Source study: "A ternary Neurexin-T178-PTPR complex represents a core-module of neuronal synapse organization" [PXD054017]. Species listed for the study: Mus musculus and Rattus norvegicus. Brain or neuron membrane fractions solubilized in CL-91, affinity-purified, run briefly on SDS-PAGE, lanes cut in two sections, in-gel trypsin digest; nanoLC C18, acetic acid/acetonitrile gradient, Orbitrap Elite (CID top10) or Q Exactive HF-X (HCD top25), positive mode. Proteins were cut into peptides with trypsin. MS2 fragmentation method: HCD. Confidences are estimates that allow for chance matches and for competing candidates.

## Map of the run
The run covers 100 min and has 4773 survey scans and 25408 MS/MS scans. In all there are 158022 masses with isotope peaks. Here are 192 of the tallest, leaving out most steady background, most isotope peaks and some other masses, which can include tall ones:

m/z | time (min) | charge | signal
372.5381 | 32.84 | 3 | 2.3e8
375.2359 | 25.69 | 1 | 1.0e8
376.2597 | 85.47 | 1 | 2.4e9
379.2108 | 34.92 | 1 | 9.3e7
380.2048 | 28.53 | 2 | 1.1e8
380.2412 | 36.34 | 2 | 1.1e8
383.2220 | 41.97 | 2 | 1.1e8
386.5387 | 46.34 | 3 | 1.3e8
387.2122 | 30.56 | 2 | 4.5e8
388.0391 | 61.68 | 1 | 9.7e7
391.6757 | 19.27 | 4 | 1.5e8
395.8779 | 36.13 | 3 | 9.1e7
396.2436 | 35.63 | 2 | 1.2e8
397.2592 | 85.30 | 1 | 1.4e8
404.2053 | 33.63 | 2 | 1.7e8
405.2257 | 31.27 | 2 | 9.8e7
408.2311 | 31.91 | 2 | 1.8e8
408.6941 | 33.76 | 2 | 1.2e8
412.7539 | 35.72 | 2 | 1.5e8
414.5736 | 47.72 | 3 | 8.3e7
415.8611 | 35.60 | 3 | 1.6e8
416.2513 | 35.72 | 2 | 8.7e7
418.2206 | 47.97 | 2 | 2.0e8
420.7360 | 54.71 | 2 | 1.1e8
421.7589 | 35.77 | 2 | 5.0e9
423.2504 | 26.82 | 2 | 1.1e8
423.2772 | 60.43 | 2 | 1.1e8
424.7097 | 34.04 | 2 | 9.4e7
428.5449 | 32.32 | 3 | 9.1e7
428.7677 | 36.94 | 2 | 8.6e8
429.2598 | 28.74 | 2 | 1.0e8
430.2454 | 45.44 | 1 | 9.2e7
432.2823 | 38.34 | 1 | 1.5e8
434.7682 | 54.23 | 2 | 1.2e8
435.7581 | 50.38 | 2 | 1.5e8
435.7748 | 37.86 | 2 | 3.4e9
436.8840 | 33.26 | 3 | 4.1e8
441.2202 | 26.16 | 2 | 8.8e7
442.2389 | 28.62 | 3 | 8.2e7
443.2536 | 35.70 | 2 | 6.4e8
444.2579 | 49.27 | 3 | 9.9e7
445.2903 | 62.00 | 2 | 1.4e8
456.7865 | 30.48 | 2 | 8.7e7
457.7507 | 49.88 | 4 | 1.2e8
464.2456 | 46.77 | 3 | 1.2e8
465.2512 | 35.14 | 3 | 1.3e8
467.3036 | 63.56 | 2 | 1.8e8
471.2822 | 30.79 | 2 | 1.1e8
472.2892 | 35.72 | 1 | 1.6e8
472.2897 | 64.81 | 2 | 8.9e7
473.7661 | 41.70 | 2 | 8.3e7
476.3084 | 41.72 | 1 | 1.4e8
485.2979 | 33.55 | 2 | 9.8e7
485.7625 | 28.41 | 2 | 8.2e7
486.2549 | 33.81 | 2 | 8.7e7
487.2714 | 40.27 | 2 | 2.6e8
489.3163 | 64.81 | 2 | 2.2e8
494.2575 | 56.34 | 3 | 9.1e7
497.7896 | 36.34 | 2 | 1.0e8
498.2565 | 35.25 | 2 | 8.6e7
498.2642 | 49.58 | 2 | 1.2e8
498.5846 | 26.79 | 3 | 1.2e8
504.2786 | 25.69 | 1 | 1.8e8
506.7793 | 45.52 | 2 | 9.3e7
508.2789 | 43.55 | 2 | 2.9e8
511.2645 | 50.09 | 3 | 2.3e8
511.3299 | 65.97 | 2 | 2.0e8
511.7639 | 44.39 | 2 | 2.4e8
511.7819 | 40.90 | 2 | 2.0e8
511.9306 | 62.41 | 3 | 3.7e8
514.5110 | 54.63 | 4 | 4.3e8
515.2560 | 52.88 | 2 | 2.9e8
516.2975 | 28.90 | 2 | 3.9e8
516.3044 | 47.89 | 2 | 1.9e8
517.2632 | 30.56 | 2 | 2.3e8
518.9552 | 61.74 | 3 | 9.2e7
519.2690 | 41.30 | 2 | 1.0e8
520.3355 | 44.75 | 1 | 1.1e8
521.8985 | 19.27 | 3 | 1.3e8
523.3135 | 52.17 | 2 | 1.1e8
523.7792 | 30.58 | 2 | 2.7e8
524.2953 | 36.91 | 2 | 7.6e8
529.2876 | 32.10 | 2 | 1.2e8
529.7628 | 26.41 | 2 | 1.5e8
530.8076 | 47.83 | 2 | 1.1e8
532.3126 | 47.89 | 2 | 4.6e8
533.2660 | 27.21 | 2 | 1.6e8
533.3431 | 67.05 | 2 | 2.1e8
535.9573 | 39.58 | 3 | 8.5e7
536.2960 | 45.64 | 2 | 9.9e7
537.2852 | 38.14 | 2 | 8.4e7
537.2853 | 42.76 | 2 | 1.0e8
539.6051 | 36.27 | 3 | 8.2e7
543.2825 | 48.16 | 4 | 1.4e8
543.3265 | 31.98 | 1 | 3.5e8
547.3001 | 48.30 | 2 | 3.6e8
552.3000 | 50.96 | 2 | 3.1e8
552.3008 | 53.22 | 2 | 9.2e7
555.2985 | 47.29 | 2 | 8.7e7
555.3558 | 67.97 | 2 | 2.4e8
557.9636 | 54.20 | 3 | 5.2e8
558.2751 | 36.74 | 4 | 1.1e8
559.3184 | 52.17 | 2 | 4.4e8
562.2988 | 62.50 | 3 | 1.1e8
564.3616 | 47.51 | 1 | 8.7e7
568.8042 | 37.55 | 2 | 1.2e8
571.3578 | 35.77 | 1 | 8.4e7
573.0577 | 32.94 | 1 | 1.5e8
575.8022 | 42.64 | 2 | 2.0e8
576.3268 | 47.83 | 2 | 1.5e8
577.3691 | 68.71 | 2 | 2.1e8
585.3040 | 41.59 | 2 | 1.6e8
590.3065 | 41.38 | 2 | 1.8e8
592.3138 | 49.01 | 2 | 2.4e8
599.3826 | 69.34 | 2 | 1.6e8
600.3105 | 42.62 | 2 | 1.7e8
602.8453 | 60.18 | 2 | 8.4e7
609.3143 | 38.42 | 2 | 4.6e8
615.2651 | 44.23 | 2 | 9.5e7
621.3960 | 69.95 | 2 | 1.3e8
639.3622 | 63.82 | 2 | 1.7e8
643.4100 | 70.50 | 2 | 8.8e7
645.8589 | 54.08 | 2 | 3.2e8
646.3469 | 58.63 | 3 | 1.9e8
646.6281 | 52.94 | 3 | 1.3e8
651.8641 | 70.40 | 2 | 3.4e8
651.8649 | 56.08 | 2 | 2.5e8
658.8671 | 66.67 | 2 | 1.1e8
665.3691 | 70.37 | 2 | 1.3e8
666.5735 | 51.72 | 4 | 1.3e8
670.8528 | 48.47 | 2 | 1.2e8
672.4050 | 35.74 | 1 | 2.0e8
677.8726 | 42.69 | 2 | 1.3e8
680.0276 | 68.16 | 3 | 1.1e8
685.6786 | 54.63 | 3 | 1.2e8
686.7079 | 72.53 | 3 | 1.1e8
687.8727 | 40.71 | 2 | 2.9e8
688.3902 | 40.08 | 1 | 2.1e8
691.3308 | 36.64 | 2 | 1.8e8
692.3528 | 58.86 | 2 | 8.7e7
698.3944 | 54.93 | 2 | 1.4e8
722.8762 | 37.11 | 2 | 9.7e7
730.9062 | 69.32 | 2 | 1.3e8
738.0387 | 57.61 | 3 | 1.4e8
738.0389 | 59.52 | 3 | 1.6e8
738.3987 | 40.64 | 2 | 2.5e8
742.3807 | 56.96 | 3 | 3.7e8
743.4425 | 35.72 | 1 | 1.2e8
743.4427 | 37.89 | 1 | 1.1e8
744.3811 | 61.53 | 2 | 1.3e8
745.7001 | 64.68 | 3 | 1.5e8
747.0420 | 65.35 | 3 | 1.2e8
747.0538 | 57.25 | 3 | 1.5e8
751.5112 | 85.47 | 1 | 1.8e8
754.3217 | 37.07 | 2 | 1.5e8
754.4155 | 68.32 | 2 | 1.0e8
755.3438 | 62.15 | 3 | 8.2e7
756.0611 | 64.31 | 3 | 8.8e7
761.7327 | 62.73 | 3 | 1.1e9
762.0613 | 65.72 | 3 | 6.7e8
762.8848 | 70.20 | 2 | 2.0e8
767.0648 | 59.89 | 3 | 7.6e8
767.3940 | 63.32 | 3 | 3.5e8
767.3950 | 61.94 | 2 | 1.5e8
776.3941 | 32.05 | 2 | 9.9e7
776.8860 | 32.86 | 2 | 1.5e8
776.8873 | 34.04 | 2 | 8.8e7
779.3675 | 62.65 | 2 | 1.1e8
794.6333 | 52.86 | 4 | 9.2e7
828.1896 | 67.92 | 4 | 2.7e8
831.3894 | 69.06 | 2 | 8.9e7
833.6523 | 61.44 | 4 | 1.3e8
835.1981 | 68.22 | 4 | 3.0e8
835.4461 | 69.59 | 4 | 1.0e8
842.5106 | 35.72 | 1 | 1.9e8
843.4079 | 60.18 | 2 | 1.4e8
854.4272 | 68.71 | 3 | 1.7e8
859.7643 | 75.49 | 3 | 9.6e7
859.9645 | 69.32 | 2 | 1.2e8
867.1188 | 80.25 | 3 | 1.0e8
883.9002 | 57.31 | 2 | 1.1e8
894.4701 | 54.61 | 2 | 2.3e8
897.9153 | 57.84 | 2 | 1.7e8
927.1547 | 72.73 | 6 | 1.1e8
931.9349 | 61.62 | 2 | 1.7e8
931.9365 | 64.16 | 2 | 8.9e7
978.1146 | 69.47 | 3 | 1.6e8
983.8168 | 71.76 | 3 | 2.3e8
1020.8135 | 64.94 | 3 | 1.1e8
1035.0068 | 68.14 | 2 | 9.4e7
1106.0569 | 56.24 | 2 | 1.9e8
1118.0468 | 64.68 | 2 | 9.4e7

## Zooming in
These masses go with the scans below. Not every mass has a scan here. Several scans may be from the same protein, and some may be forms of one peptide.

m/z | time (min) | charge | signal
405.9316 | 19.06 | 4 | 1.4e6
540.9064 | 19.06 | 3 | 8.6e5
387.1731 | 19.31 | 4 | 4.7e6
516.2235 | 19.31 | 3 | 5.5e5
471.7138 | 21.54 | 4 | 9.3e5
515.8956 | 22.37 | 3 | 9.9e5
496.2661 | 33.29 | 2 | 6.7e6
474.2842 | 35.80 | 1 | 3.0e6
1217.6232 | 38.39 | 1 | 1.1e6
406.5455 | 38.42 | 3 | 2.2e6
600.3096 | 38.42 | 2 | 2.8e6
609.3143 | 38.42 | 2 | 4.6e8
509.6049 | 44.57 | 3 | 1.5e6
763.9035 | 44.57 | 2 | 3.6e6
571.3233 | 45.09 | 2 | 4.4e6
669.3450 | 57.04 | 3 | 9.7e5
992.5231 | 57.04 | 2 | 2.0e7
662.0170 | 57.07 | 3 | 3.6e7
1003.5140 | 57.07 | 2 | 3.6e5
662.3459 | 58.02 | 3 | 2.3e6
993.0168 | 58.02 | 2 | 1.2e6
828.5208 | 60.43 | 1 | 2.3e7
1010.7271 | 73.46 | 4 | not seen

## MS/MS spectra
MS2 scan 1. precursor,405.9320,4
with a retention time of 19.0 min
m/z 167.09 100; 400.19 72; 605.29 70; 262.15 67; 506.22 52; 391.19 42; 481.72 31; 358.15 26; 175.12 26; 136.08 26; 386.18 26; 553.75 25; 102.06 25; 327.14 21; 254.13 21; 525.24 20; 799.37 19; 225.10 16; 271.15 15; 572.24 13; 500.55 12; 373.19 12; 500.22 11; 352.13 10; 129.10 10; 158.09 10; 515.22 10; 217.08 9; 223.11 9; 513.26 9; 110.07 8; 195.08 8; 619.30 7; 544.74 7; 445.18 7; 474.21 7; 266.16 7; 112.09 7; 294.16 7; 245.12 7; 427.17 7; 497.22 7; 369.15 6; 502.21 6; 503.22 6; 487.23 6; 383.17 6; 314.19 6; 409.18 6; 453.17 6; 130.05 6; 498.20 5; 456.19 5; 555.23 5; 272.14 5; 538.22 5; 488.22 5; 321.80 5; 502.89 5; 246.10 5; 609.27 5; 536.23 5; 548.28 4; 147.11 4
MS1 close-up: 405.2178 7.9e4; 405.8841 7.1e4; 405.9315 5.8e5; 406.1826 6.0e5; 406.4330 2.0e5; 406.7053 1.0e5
Candidates:
1) NRDEGSYH[+57.0215]VDESR | fairly confident, 90%
Protein: Neurexin-1 (Nrxn1, Q63372, Rattus norvegicus)
Peak assignments:
imm E	102.06
imm H	110.07
imm R-NH3	112.09
imm Y	136.08
y1-NH3	158.09
y1	175.12
ES internal	217.08
y2-NH3	245.12
b2-NH3	254.13
y2	262.15
H[+57.0215]V-CO internal	266.16
b2	271.15
RD internal	272.14
H[+57.0215]V internal	294.16
YH[+57.0215] internal	358.15
b3-NH3	369.15
y3-H2O	373.19
b3	386.18
y3	391.19
y6++	400.19
H[+57.0215]VD internal	409.18
SYH[+57.0215]-H2O internal	427.17
SYH[+57.0215] internal	445.18
y7++	481.72
a4	487.23
b4-H2O	497.22
b4-NH3	498.20
GSYH[+57.0215] internal	502.21
y12+++	502.89
y12+++ M+1	503.22
y4	506.22
b4	515.22
y8++	525.24
y9-H2O++	544.74
y9++	553.75
b5	572.24
y5	605.29
y10-H2O++	609.27
y6	799.37

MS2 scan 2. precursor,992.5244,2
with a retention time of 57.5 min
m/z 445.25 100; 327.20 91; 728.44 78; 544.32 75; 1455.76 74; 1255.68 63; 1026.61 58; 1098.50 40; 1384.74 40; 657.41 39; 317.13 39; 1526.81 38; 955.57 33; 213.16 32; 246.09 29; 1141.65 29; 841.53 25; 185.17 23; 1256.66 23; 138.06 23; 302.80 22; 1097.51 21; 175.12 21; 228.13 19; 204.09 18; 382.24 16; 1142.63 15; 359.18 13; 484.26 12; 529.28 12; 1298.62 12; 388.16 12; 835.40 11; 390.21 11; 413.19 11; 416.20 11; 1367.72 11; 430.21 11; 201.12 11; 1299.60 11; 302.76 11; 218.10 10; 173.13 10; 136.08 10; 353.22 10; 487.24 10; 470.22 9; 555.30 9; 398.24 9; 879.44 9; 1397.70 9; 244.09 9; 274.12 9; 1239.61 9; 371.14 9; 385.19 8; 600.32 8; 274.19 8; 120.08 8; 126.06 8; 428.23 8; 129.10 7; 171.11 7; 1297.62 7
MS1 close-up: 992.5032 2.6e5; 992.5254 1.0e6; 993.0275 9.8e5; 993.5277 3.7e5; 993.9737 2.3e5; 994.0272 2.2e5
Candidates:
1) VLNMAAENDANIAIVGNVR | confident, 99%
Protein: Neurexin-1 (Nrxn1, Q63372, Rattus norvegicus)
Peak assignments:
y1	175.12
a2	185.17
b2	213.16
NM-CO internal	218.10
LN internal	228.13
EN internal	244.09
NM internal	246.09
MAA internal	274.12
y2	274.19
NMA internal	317.13
b3	327.20
LNM internal	359.18
NMAA internal	388.16
y4-NH3	428.23
LNMA internal	430.21
y4	445.25
b5	529.28
y5	544.32
b6	600.32
y6	657.41
y7	728.44
y8	841.53
y9	955.57
y10	1026.61
y11	1141.65
y12	1255.68
y14	1455.76
y15	1526.81

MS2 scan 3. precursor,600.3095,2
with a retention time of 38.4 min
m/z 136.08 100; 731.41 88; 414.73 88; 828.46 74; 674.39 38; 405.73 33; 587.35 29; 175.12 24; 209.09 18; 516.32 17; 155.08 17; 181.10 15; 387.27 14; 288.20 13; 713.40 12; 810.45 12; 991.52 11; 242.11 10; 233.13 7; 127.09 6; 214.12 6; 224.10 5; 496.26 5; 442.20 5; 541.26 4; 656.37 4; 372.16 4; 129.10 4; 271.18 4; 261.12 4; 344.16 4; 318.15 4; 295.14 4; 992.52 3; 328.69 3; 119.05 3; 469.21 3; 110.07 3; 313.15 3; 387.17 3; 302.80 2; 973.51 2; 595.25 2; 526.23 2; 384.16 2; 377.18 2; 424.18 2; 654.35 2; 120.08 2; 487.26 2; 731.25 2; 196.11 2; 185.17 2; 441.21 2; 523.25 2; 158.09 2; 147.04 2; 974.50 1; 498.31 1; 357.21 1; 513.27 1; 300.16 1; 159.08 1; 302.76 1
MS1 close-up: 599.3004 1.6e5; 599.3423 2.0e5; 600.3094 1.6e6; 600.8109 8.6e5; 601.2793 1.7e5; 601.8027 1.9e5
Candidates:
1) [-18.0106]-EPYPGSAEVIR | leaning, 75%
2) something unlisted | doubtful, 25%
Protein: Neurexin-1 (Nrxn1, Q63372, Rattus norvegicus), if the peptide is right
Peak assignments:
PG-CO internal	127.09
imm Y	136.08
PG internal	155.08
y1-NH3	158.09
SA internal	159.08
y1	175.12
a2	181.10
b2	209.09
PGS-H2O internal	224.10
PY-CO internal	233.13
PGS internal	242.11
PY internal	261.12
y2-NH3	271.18
y2	288.20
AEV internal	300.16
PGSA internal	313.15
YPG internal	318.15
y6-H2O++	328.69
a3	344.16
b3	372.16
y3	387.27
y8-H2O++	405.73
y8++	414.73
a4	441.21
PGSAE internal	442.20
b4	469.21
y9-H2O++	487.26
y9++	496.26
y4-H2O	498.31
y4	516.32
b5	526.23
PGSAEV internal	541.26
y5	587.35
b6-H2O	595.25
y6-H2O	656.37
y6	674.39
y7-H2O	713.40
y7	731.41
y8-H2O	810.45
y8	828.46
y9-H2O	973.51
y9-NH3	974.50
y9	991.52

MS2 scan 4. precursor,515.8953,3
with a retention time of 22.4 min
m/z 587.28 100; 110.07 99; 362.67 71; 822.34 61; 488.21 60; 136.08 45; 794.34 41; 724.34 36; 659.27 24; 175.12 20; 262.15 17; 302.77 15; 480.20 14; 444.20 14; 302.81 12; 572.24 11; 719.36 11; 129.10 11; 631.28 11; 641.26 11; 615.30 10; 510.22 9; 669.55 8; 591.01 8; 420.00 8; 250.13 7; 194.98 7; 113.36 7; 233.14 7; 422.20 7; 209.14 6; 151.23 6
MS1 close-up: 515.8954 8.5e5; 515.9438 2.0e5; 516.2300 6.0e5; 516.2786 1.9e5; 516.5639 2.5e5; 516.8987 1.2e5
Relative to scan 1, this peptide measures about 75.03 Da lighter. The peaks in common include scan 1's b5, y1 and y2. Moved by the same mass, divided by the ion's charge: scan 1's y6 to 724.34, y6++ to 362.67, y7++ to 444.20.
Candidates:
1) NRDEGSYHVD[-18.0106]ESR | tentative, 55%
2) NRDEGSYHVDE[-18.0106]SR | doubtful, 30%
3) something unlisted | doubtful, 15%
Protein: Neurexin-1 (Nrxn1, Q63372, Rattus norvegicus)
Peak assignments (first sequence):
imm H	110.07
imm Y	136.08
y1	175.12
y2	262.15
y6++	362.67
y7++	444.20
b8++	480.20
y4	488.21
prec-NH3+++	510.22
b5	572.24
y5	587.28
a6	631.28
b6-H2O	641.26
b6	659.27
y6	724.34
a7	794.34
b7	822.34

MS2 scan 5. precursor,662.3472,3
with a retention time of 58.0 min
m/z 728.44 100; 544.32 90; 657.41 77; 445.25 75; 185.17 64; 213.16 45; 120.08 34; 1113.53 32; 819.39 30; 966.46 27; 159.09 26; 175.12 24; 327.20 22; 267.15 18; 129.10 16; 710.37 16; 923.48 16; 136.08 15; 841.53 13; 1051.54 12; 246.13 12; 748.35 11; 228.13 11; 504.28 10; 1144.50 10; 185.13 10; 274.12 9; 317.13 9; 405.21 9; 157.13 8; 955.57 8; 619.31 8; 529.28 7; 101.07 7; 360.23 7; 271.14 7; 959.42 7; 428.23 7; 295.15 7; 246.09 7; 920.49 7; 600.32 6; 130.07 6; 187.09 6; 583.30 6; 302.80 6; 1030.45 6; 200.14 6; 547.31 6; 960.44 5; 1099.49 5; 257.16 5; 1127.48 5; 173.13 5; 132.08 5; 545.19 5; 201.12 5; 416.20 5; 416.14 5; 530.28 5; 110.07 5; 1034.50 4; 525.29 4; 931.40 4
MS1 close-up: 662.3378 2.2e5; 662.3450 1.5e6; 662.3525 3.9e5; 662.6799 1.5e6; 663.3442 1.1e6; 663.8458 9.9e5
Relative to scan 2, the neutral mass is about 0.99 Da heavier. Recurring here: scan 2's b6, y1, y4, y5, y6, y7, y8 and y9.
Candidates:
1) VLNMAAEN[+0.9840]DANIAIVGNVR | fairly confident, 95%
Protein: Neurexin-1 (Nrxn1, Q63372, Rattus norvegicus)
Peak assignments:
IA-CO internal	157.13
y1	175.12
IA internal	185.13
a2	185.17
LN-CO internal	200.14
b2	213.16
LN internal	228.13
NM internal	246.09
y2-NH3	257.16
VGN internal	271.14
MAA internal	274.12
NMA internal	317.13
b3	327.20
N[+0.9840]DAN internal	416.14
y4-NH3	428.23
y4	445.25
b5	529.28
y5	544.32
b6	600.32
y6	657.41
y7	728.44
y8	841.53
y9	955.57
b9	959.42
b10	1030.45
b11	1144.50

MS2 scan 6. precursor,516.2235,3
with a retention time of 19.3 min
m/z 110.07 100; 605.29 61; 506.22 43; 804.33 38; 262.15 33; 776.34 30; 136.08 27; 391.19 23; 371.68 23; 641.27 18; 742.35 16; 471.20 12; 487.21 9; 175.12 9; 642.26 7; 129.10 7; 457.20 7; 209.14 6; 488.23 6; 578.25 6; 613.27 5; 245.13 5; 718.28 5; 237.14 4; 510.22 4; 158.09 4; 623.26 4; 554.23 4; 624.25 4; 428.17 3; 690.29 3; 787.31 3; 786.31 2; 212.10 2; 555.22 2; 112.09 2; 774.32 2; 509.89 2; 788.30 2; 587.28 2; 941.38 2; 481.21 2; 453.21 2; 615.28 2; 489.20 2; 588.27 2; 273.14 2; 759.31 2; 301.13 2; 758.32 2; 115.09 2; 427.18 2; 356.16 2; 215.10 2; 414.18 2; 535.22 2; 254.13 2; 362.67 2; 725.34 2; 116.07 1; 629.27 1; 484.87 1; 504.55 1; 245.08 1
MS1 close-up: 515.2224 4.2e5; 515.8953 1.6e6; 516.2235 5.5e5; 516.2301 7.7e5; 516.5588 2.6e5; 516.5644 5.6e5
Relative to scan 1, this peptide measures about 74.05 Da lighter. The peaks in common include that scan's y1, y2, y3, y4 and y5.
Candidates:
1) N[-17.0265]RDEGSYHVDESR | leaning, 65%
2) something unlisted | doubtful, 35%
Protein: Neurexin-1 (Nrxn1, Q63372, Rattus norvegicus), if the peptide is right
Peak assignments:
imm H	110.07
imm R-NH3	112.09
imm Y	136.08
y1-NH3	158.09
y1	175.12
HV-CO internal	209.14
VD internal	215.10
HV internal	237.14
DE internal	245.08
y2-NH3	245.13
b2	254.13
y2	262.15
YH-CO internal	273.14
YH internal	301.13
y6-H2O++	362.67
y6++	371.68
y3	391.19
y7++	453.21
HVDE internal	481.21
y4-NH3	489.20
y4	506.22
prec-H2O+++	510.22
b5	555.22
y5-H2O	587.28
y5-NH3	588.27
y5	605.29
b6-H2O	624.25
y6	742.35
b7-H2O	787.31
b7-NH3	788.30

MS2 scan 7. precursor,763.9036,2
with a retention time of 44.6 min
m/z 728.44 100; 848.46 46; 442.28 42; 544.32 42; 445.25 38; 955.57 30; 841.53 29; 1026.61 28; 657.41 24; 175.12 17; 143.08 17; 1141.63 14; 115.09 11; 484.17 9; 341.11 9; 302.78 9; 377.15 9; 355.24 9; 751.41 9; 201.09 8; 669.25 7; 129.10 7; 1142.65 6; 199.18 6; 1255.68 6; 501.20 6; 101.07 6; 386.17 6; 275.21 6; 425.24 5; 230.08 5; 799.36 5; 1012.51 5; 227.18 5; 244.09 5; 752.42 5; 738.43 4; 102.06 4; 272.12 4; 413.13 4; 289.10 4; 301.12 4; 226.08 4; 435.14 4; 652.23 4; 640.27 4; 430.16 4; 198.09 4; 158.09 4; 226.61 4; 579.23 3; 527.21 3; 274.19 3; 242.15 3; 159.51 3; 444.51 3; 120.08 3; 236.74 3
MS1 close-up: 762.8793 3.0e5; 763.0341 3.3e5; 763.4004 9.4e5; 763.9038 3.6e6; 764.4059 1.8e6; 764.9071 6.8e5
Relative to scan 2, the neutral mass is about 457.24 Da lighter. The peaks in common include that scan's y5, y6, y7, y8, y9, y10, y11 and y12.
Candidates:
1) AAENDANIAIVGNVR | confident, 99%
Protein: Neurexin-1 (Nrxn1, Q63372, Rattus norvegicus)
Peak assignments:
imm E	102.06
a2	115.09
b2	143.08
y1-NH3	158.09
y1	175.12
AE internal	201.09
EN-H2O internal	226.08
ND internal	230.08
EN internal	244.09
b3	272.12
y2	274.19
NDA internal	301.12
b4	386.17
AEND internal	430.16
y4	445.25
b5-NH3	484.17
b5	501.20
y5	544.32
y6	657.41
b7-NH3	669.25
y7	728.44
b8	799.36
y8	841.53
y9	955.57
y10	1026.61
y11	1141.63
y12	1255.68

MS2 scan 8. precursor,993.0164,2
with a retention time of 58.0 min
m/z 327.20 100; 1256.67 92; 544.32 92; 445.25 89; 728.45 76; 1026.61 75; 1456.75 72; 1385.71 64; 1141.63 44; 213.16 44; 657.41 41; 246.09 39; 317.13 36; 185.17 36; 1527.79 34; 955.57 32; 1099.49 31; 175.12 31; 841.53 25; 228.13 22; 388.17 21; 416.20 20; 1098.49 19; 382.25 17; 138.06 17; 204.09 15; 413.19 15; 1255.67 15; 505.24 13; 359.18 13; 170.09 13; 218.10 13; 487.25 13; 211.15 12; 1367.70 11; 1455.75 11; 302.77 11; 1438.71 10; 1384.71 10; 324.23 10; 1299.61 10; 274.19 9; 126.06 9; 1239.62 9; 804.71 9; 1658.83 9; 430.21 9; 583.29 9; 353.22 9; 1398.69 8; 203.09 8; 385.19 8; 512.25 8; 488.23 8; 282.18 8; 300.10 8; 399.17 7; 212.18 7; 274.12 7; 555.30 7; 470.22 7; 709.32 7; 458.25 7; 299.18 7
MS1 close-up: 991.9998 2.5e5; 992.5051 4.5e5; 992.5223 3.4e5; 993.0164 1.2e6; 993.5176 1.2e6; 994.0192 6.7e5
Same neutral mass as scan 5, at another charge and at about the same time. Recurring here: scan 5's b3, y1, y4, y5, y6, y7, y8 and y9.
Candidates:
1) VLNMAAEN[+0.9840]DANIAIVGNVR | confident, 99%
Protein: Neurexin-1 (Nrxn1, Q63372, Rattus norvegicus)
Peak assignments:
y1	175.12
a2	185.17
MA internal	203.09
b2	213.16
NM-CO internal	218.10
LN internal	228.13
NM internal	246.09
MAA internal	274.12
y2	274.19
ANI internal	299.18
NMA internal	317.13
b3	327.20
LNM internal	359.18
NMAA internal	388.17
LNMA internal	430.21
y4	445.25
b4	458.25
b5-NH3	512.25
y5	544.32
b6-NH3	583.29
y6	657.41
y7	728.45
y8	841.53
y9	955.57
y10	1026.61
y11	1141.63
y12	1256.67
y13-H2O	1367.70
y13	1385.71
y14	1456.75
y15	1527.79
y16	1658.83

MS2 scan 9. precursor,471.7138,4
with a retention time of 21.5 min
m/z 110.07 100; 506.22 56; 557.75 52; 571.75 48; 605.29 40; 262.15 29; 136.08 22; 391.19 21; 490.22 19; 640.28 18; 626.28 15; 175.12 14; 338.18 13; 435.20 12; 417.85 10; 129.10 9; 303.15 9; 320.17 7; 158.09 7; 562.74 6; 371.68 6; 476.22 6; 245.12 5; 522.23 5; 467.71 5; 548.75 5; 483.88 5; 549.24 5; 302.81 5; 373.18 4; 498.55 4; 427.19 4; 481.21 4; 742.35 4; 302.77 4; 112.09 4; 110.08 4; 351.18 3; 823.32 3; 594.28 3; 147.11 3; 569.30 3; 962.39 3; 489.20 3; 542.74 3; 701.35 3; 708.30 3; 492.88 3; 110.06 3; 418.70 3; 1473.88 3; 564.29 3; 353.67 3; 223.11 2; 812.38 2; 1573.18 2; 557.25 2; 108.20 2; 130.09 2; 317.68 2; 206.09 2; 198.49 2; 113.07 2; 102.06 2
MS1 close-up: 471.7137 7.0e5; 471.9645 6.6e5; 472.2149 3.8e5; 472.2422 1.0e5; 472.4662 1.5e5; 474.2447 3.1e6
Compared with scan 1, this peptide measures about 263.13 Da heavier. Shared peaks include scan 1's y1, y2, y3, y4 and y5.
Candidates:
1) YRN[+0.9840]RDEGSYHVDESR | confident, 98%
Protein: Neurexin-1 (Nrxn1, Q63372, Rattus norvegicus)
Peak assignments:
imm E	102.06
imm H	110.07
imm R-NH3	112.09
imm Y	136.08
y1-NH3	158.09
y1	175.12
y2-NH3	245.12
y2	262.15
y5++	303.15
b2	320.17
b5++	353.67
y6++	371.68
y3-H2O	373.18
y3	391.19
b10+++	427.19
b3	435.20
b8-H2O++	481.21
y12+++	483.88
y4-NH3	489.20
b8++	490.22
b12+++	498.55
y4	506.22
y13+++	522.23
b9-H2O++	562.74
b9++	571.75
y5	605.29
b10++	640.28
y6	742.35
b8-NH3	962.39

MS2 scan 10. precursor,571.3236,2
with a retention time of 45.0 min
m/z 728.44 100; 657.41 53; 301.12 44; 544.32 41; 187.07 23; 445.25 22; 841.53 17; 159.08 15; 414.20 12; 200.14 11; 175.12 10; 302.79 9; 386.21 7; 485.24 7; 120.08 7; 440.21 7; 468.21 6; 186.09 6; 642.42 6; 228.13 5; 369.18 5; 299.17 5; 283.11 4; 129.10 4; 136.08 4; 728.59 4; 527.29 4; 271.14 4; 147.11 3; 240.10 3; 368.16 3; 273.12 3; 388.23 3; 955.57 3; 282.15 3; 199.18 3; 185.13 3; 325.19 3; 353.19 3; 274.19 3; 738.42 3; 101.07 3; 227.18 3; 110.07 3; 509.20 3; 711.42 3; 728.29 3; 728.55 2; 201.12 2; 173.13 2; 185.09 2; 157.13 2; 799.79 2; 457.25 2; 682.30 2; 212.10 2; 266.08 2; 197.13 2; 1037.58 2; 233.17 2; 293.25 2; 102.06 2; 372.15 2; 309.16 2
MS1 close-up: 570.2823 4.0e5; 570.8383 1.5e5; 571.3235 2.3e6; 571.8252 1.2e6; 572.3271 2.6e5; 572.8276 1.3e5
Compared with scan 7, the neutral mass is about 385.16 Da lighter. The peaks in common include scan 7's y1, y2, y4, y5, y6, y7, y8 and y9. Shifted by that mass: that scan's b8 to 414.20 (b4 here).
Candidates:
1) DANIAIVGNVR | confident, 99%
Protein: Neurexin-1 (Nrxn1, Q63372, Rattus norvegicus)
Peak assignments:
IA-CO internal	157.13
a2	159.08
y1	175.12
IA internal	185.13
AN internal	186.09
b2	187.07
NI-CO internal	200.14
NI internal	228.13
VGN internal	271.14
a3	273.12
y2	274.19
b3-H2O	283.11
ANI internal	299.17
b3	301.12
a4	386.21
y3	388.23
b4	414.20
y4	445.25
b5-NH3	468.21
b5	485.24
y5-NH3	527.29
y5	544.32
y6	657.41
y7-NH3	711.42
y7	728.44
y8	841.53
y9	955.57

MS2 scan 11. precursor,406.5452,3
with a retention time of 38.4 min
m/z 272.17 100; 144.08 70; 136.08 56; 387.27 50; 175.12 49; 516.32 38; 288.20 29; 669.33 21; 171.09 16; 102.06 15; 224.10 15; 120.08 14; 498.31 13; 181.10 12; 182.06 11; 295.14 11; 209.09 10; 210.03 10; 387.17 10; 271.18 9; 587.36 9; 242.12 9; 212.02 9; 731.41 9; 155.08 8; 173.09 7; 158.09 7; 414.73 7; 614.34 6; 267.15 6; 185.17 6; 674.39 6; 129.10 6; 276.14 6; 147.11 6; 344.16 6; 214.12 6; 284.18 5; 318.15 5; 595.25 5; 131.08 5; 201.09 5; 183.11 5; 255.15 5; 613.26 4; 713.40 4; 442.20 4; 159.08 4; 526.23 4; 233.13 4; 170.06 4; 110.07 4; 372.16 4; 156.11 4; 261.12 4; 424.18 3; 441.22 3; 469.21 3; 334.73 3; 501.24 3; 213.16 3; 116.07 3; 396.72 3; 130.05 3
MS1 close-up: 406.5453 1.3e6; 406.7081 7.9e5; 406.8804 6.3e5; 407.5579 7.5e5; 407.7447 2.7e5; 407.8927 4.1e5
Candidates:
1) EPYPGSAEVIR | confident, 99%
Protein: Neurexin-1 (Nrxn1, Q63372, Rattus norvegicus)
Peak assignments:
a1	102.06
SA-CO internal	131.08
imm Y	136.08
PG internal	155.08
y1-NH3	158.09
SA internal	159.08
AE-CO internal	173.09
y1	175.12
VI-CO internal	185.17
AE internal	201.09
b2-H2O	209.09
VI internal	213.16
PGS-H2O internal	224.10
PY-CO internal	233.13
PGS internal	242.12
PY internal	261.12
y2-NH3	271.18
y2	288.20
YPG internal	318.15
b3-H2O	372.16
y3	387.27
y8++	414.73
PGSAE internal	442.20
b4-H2O	469.21
y4-H2O	498.31
y4	516.32
b5-H2O	526.23
y5	587.36
b6-H2O	613.26
y6	674.39
y7-H2O	713.40
y7	731.41

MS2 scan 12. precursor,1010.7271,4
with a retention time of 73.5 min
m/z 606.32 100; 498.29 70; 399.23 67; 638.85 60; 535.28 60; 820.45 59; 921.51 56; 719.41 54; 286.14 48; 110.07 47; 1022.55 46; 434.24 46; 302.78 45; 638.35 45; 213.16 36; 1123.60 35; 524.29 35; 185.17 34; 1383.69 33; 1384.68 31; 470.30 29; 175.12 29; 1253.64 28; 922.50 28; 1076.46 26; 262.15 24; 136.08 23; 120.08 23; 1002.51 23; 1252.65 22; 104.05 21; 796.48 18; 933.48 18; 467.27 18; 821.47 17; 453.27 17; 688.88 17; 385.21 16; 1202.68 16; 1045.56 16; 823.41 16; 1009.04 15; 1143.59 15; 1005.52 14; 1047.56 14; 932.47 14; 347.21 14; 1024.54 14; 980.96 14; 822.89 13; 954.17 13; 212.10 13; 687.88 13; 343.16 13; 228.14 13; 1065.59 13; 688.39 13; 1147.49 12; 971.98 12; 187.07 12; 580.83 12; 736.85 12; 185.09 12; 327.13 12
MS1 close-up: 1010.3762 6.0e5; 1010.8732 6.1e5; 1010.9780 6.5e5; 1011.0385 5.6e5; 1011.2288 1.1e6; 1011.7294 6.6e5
Candidates:
1) LVGEVPSSMTTESTATAMQSEMSTSIMETTTTLATSTAR | fairly confident, 90%
Protein: Neurexin-1 (Nrxn1, Q63372, Rattus norvegicus)
Peak assignments:
imm M	104.05
y1	175.12
PS internal	185.09
a2	185.17
GE internal	187.07
b2	213.16
VGE internal	286.14
y3	347.21
VGEV internal	385.21
b4	399.23
y4	434.24
a5	470.30
b5	498.29
y5	535.28
y6	606.32
y7	719.41
y8	820.45
y9	921.51
y10-NH3	1005.52
y10	1022.55
y11	1123.60
y12	1252.65
y12 M+1	1253.64
y13	1383.69

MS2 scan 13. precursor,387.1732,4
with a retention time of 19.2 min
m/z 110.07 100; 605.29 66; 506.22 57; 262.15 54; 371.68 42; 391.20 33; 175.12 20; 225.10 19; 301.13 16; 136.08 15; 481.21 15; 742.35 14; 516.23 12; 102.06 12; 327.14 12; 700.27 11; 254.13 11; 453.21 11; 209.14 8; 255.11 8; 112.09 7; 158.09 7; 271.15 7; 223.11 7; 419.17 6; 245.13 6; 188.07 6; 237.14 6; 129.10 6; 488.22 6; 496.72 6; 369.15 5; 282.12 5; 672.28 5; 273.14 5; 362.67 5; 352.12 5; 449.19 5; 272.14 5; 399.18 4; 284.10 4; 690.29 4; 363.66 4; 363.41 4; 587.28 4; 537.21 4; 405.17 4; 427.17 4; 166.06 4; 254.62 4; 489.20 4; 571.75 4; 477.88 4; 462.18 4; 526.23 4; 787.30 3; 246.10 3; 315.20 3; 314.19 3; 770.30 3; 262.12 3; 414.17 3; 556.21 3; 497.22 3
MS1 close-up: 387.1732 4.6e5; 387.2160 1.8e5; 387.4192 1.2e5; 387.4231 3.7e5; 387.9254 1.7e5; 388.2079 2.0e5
Candidates:
1) NRDE[-18.0106]GSYHVDESR | doubtful, 35%
2) NRD[-18.0106]EGSYHVDESR | doubtful, 35%
3) NRDEGS[-18.0106]YHVDESR | doubtful, 15%
4) something unlisted | doubtful, 15%
Protein: Neurexin-1 (Nrxn1, Q63372, Rattus norvegicus)
Peak assignments (first sequence):
imm E	102.06
imm H	110.07
imm R-NH3	112.09
imm Y	136.08
y1-NH3	158.09
y1	175.12
HV-CO internal	209.14
HV internal	237.14
y2-NH3	245.13
b2-NH3	254.13
y2	262.15
b2	271.15
RD internal	272.14
YH-CO internal	273.14
YH internal	301.13
y6-H2O++	362.67
b3-NH3	369.15
y6++	371.68
y3	391.20
y7++	453.21
y12+++	477.88
HVDE internal	481.21
y4-H2O	488.22
y4-NH3	489.20
y8++	496.72
y4	506.22
y9-H2O++	516.23
b5-NH3	537.21
y10-H2O++	571.75
y5-H2O	587.28
y5	605.29
y6	742.35
b7-NH3	787.30

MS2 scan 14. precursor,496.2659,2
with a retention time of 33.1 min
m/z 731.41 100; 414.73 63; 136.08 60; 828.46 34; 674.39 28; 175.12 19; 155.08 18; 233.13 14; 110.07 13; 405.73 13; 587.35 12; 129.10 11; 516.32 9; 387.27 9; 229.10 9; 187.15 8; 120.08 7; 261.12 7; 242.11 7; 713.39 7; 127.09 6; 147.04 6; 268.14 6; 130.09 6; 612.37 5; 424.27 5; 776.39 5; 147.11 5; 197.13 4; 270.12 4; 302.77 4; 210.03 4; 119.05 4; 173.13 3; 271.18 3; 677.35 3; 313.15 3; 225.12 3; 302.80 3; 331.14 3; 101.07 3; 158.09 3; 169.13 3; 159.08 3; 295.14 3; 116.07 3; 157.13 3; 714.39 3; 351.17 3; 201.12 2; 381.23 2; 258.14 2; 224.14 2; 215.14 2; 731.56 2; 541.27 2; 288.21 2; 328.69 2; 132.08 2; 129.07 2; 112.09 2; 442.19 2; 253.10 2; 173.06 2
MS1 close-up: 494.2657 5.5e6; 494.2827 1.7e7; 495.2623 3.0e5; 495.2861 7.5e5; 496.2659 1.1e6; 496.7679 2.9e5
Relative to scan 11, this peptide measures about 226.10 Da lighter. The peaks in common include that scan's y1, y2, y3, y4, y5, y6, y7 and y8++.
Candidates:
1) YPGSAEVIR | confident, 99%
Protein: Neurexin-1 (Nrxn1, Q63372, Rattus norvegicus)
Peak assignments:
imm R-NH3	112.09
PG-CO internal	127.09
imm Y	136.08
PG internal	155.08
y1-NH3	158.09
SA internal	159.08
y1	175.12
a2	233.13
PGS internal	242.11
b2	261.12
y2-NH3	271.18
y2	288.21
PGSA internal	313.15
y6-H2O++	328.69
y3	387.27
y8-H2O++	405.73
y8++	414.73
PGSAE internal	442.19
y4	516.32
PGSAEV internal	541.27
y5	587.35
y6	674.39
y7-H2O	713.39
y7-NH3	714.39
y7	731.41
y8	828.46

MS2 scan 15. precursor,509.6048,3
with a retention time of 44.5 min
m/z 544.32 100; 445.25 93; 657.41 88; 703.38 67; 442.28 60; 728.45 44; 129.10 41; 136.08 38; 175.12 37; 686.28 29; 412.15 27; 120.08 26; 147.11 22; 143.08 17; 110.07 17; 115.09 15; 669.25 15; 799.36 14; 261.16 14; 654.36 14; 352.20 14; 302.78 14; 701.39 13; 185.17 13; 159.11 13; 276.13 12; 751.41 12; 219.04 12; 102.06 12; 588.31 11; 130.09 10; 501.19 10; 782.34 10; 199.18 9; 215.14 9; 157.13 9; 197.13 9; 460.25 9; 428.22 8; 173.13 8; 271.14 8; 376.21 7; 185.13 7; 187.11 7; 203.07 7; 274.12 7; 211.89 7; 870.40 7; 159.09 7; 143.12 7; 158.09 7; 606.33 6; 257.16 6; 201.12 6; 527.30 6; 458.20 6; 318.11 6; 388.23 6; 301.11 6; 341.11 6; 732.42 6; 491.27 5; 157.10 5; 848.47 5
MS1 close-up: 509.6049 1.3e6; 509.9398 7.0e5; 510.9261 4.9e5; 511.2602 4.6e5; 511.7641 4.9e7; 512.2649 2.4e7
Same neutral mass as scan 7, in a different charge state and at about the same time. Recurring here: scan 7's b2, b5, b8, y1, y4, y5, y6 and y7.
Candidates:
1) AAENDANIAIVGNVR | confident, 99%
Protein: Neurexin-1 (Nrxn1, Q63372, Rattus norvegicus)
Peak assignments:
imm E	102.06
a2	115.09
VG-CO internal	129.10
b2	143.08
VG internal	157.10
IA-CO internal	157.13
y1-NH3	158.09
y1	175.12
IA internal	185.13
y2-NH3	257.16
VGN internal	271.14
NDA internal	301.11
y3	388.23
y4-NH3	428.22
y4	445.25
b5	501.19
y5-NH3	527.30
y5	544.32
y6	657.41
b7-NH3	669.25
b7	686.28
y7	728.45
b8-NH3	782.34
b8	799.36
b9	870.40

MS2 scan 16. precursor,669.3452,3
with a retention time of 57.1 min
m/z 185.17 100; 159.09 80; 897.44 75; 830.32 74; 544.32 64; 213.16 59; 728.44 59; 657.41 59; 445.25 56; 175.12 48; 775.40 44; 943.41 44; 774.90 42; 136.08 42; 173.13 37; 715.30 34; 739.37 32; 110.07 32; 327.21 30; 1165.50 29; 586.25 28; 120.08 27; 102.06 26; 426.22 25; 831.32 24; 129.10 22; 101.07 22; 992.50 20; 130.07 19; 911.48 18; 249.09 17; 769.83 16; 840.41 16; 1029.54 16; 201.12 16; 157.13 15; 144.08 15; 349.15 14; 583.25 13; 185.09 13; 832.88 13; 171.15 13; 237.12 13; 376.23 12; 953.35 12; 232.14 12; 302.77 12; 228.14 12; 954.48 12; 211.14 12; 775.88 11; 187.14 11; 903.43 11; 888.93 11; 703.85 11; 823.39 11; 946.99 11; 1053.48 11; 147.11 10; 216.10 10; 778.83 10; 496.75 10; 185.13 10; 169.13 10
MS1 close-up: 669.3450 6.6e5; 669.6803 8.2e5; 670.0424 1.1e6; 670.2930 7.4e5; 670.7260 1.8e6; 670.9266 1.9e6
Compared with scan 2, this peptide measures about 21.98 Da heavier. Recurring here: scan 2's b2, b3, y1, y4, y5, y6 and y7.
Candidates:
1) VLNMAAENDANIAIVGNVR with a sodium ion in place of a proton (+21.982 Da); the site is not settled | fairly confident, 90%
Protein: Neurexin-1 (Nrxn1, Q63372, Rattus norvegicus)
Peak assignments:
imm E	102.06
IA-CO internal	157.13
y1	175.12
IA internal	185.13
a2	185.17
b2	213.16
LN internal	228.14
b3	327.21
y4	445.25
y5	544.32
y6	657.41
y13++	703.85
y7	728.44
y14++	739.37
y15++	774.90
y15++ M+1	775.40
y16++	840.41
y17-NH3++	888.93
y17++	897.44
b11	1165.50

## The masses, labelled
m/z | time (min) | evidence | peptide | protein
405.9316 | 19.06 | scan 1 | NRDEGSYH[+57.0215]VDESR | Nrxn1
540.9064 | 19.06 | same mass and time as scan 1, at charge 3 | NRDEGSYH[+57.0215]VDESR | Nrxn1
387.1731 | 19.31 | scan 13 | NRDE[-18.0106]GSYHVDESR (site uncertain) | Nrxn1
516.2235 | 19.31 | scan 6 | N[-17.0265]RDEGSYHVDESR (uncertain) | Nrxn1, if the peptide is right
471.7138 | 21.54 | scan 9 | YRN[+0.9840]RDEGSYHVDESR | Nrxn1
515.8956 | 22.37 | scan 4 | NRDEGSYHVD[-18.0106]ESR (site uncertain) | Nrxn1
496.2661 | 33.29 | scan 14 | YPGSAEVIR | Nrxn1
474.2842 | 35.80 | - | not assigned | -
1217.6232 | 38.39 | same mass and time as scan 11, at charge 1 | EPYPGSAEVIR | Nrxn1
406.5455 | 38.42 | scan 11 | EPYPGSAEVIR | Nrxn1
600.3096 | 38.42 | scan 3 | [-18.0106]-EPYPGSAEVIR (uncertain) | Nrxn1, if the peptide is right
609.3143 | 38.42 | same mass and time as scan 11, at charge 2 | EPYPGSAEVIR | Nrxn1
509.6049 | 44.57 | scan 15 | AAENDANIAIVGNVR | Nrxn1
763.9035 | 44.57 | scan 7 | AAENDANIAIVGNVR | Nrxn1
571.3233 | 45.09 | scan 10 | DANIAIVGNVR | Nrxn1
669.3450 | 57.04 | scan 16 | VLNMAAENDANIAIVGNVR, carrying a sodium ion in place of a proton (+21.982 Da) at an undetermined site | Nrxn1
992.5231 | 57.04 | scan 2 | VLNMAAENDANIAIVGNVR | Nrxn1
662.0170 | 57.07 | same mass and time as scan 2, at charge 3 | VLNMAAENDANIAIVGNVR | Nrxn1
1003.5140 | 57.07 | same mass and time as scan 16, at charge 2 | VLNMAAENDANIAIVGNVR with a sodium ion in place of a proton (+21.982 Da); the site is not settled | Nrxn1
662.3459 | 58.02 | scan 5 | VLNMAAEN[+0.9840]DANIAIVGNVR | Nrxn1
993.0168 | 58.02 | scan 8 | VLNMAAEN[+0.9840]DANIAIVGNVR | Nrxn1
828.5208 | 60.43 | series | probably a PEG-type polymer or detergent, in a series 44.026 Da apart in neutral mass | -
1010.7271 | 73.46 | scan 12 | LVGEVPSSMTTESTATAMQSEMSTSIMETTTTLATSTAR | Nrxn1

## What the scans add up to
- Scans 1, 2, 4, 5, 7, 8, 9, 10, 11, 12, 13, 14, 15 and 16: 8 peptides of Neurexin-1 (Nrxn1, Q63372, Rattus norvegicus). These scans cover residues 1330-1387, 1438-1448 and 1478-1492 of its 1530 residues. Scans 3 and 6 may belong here too.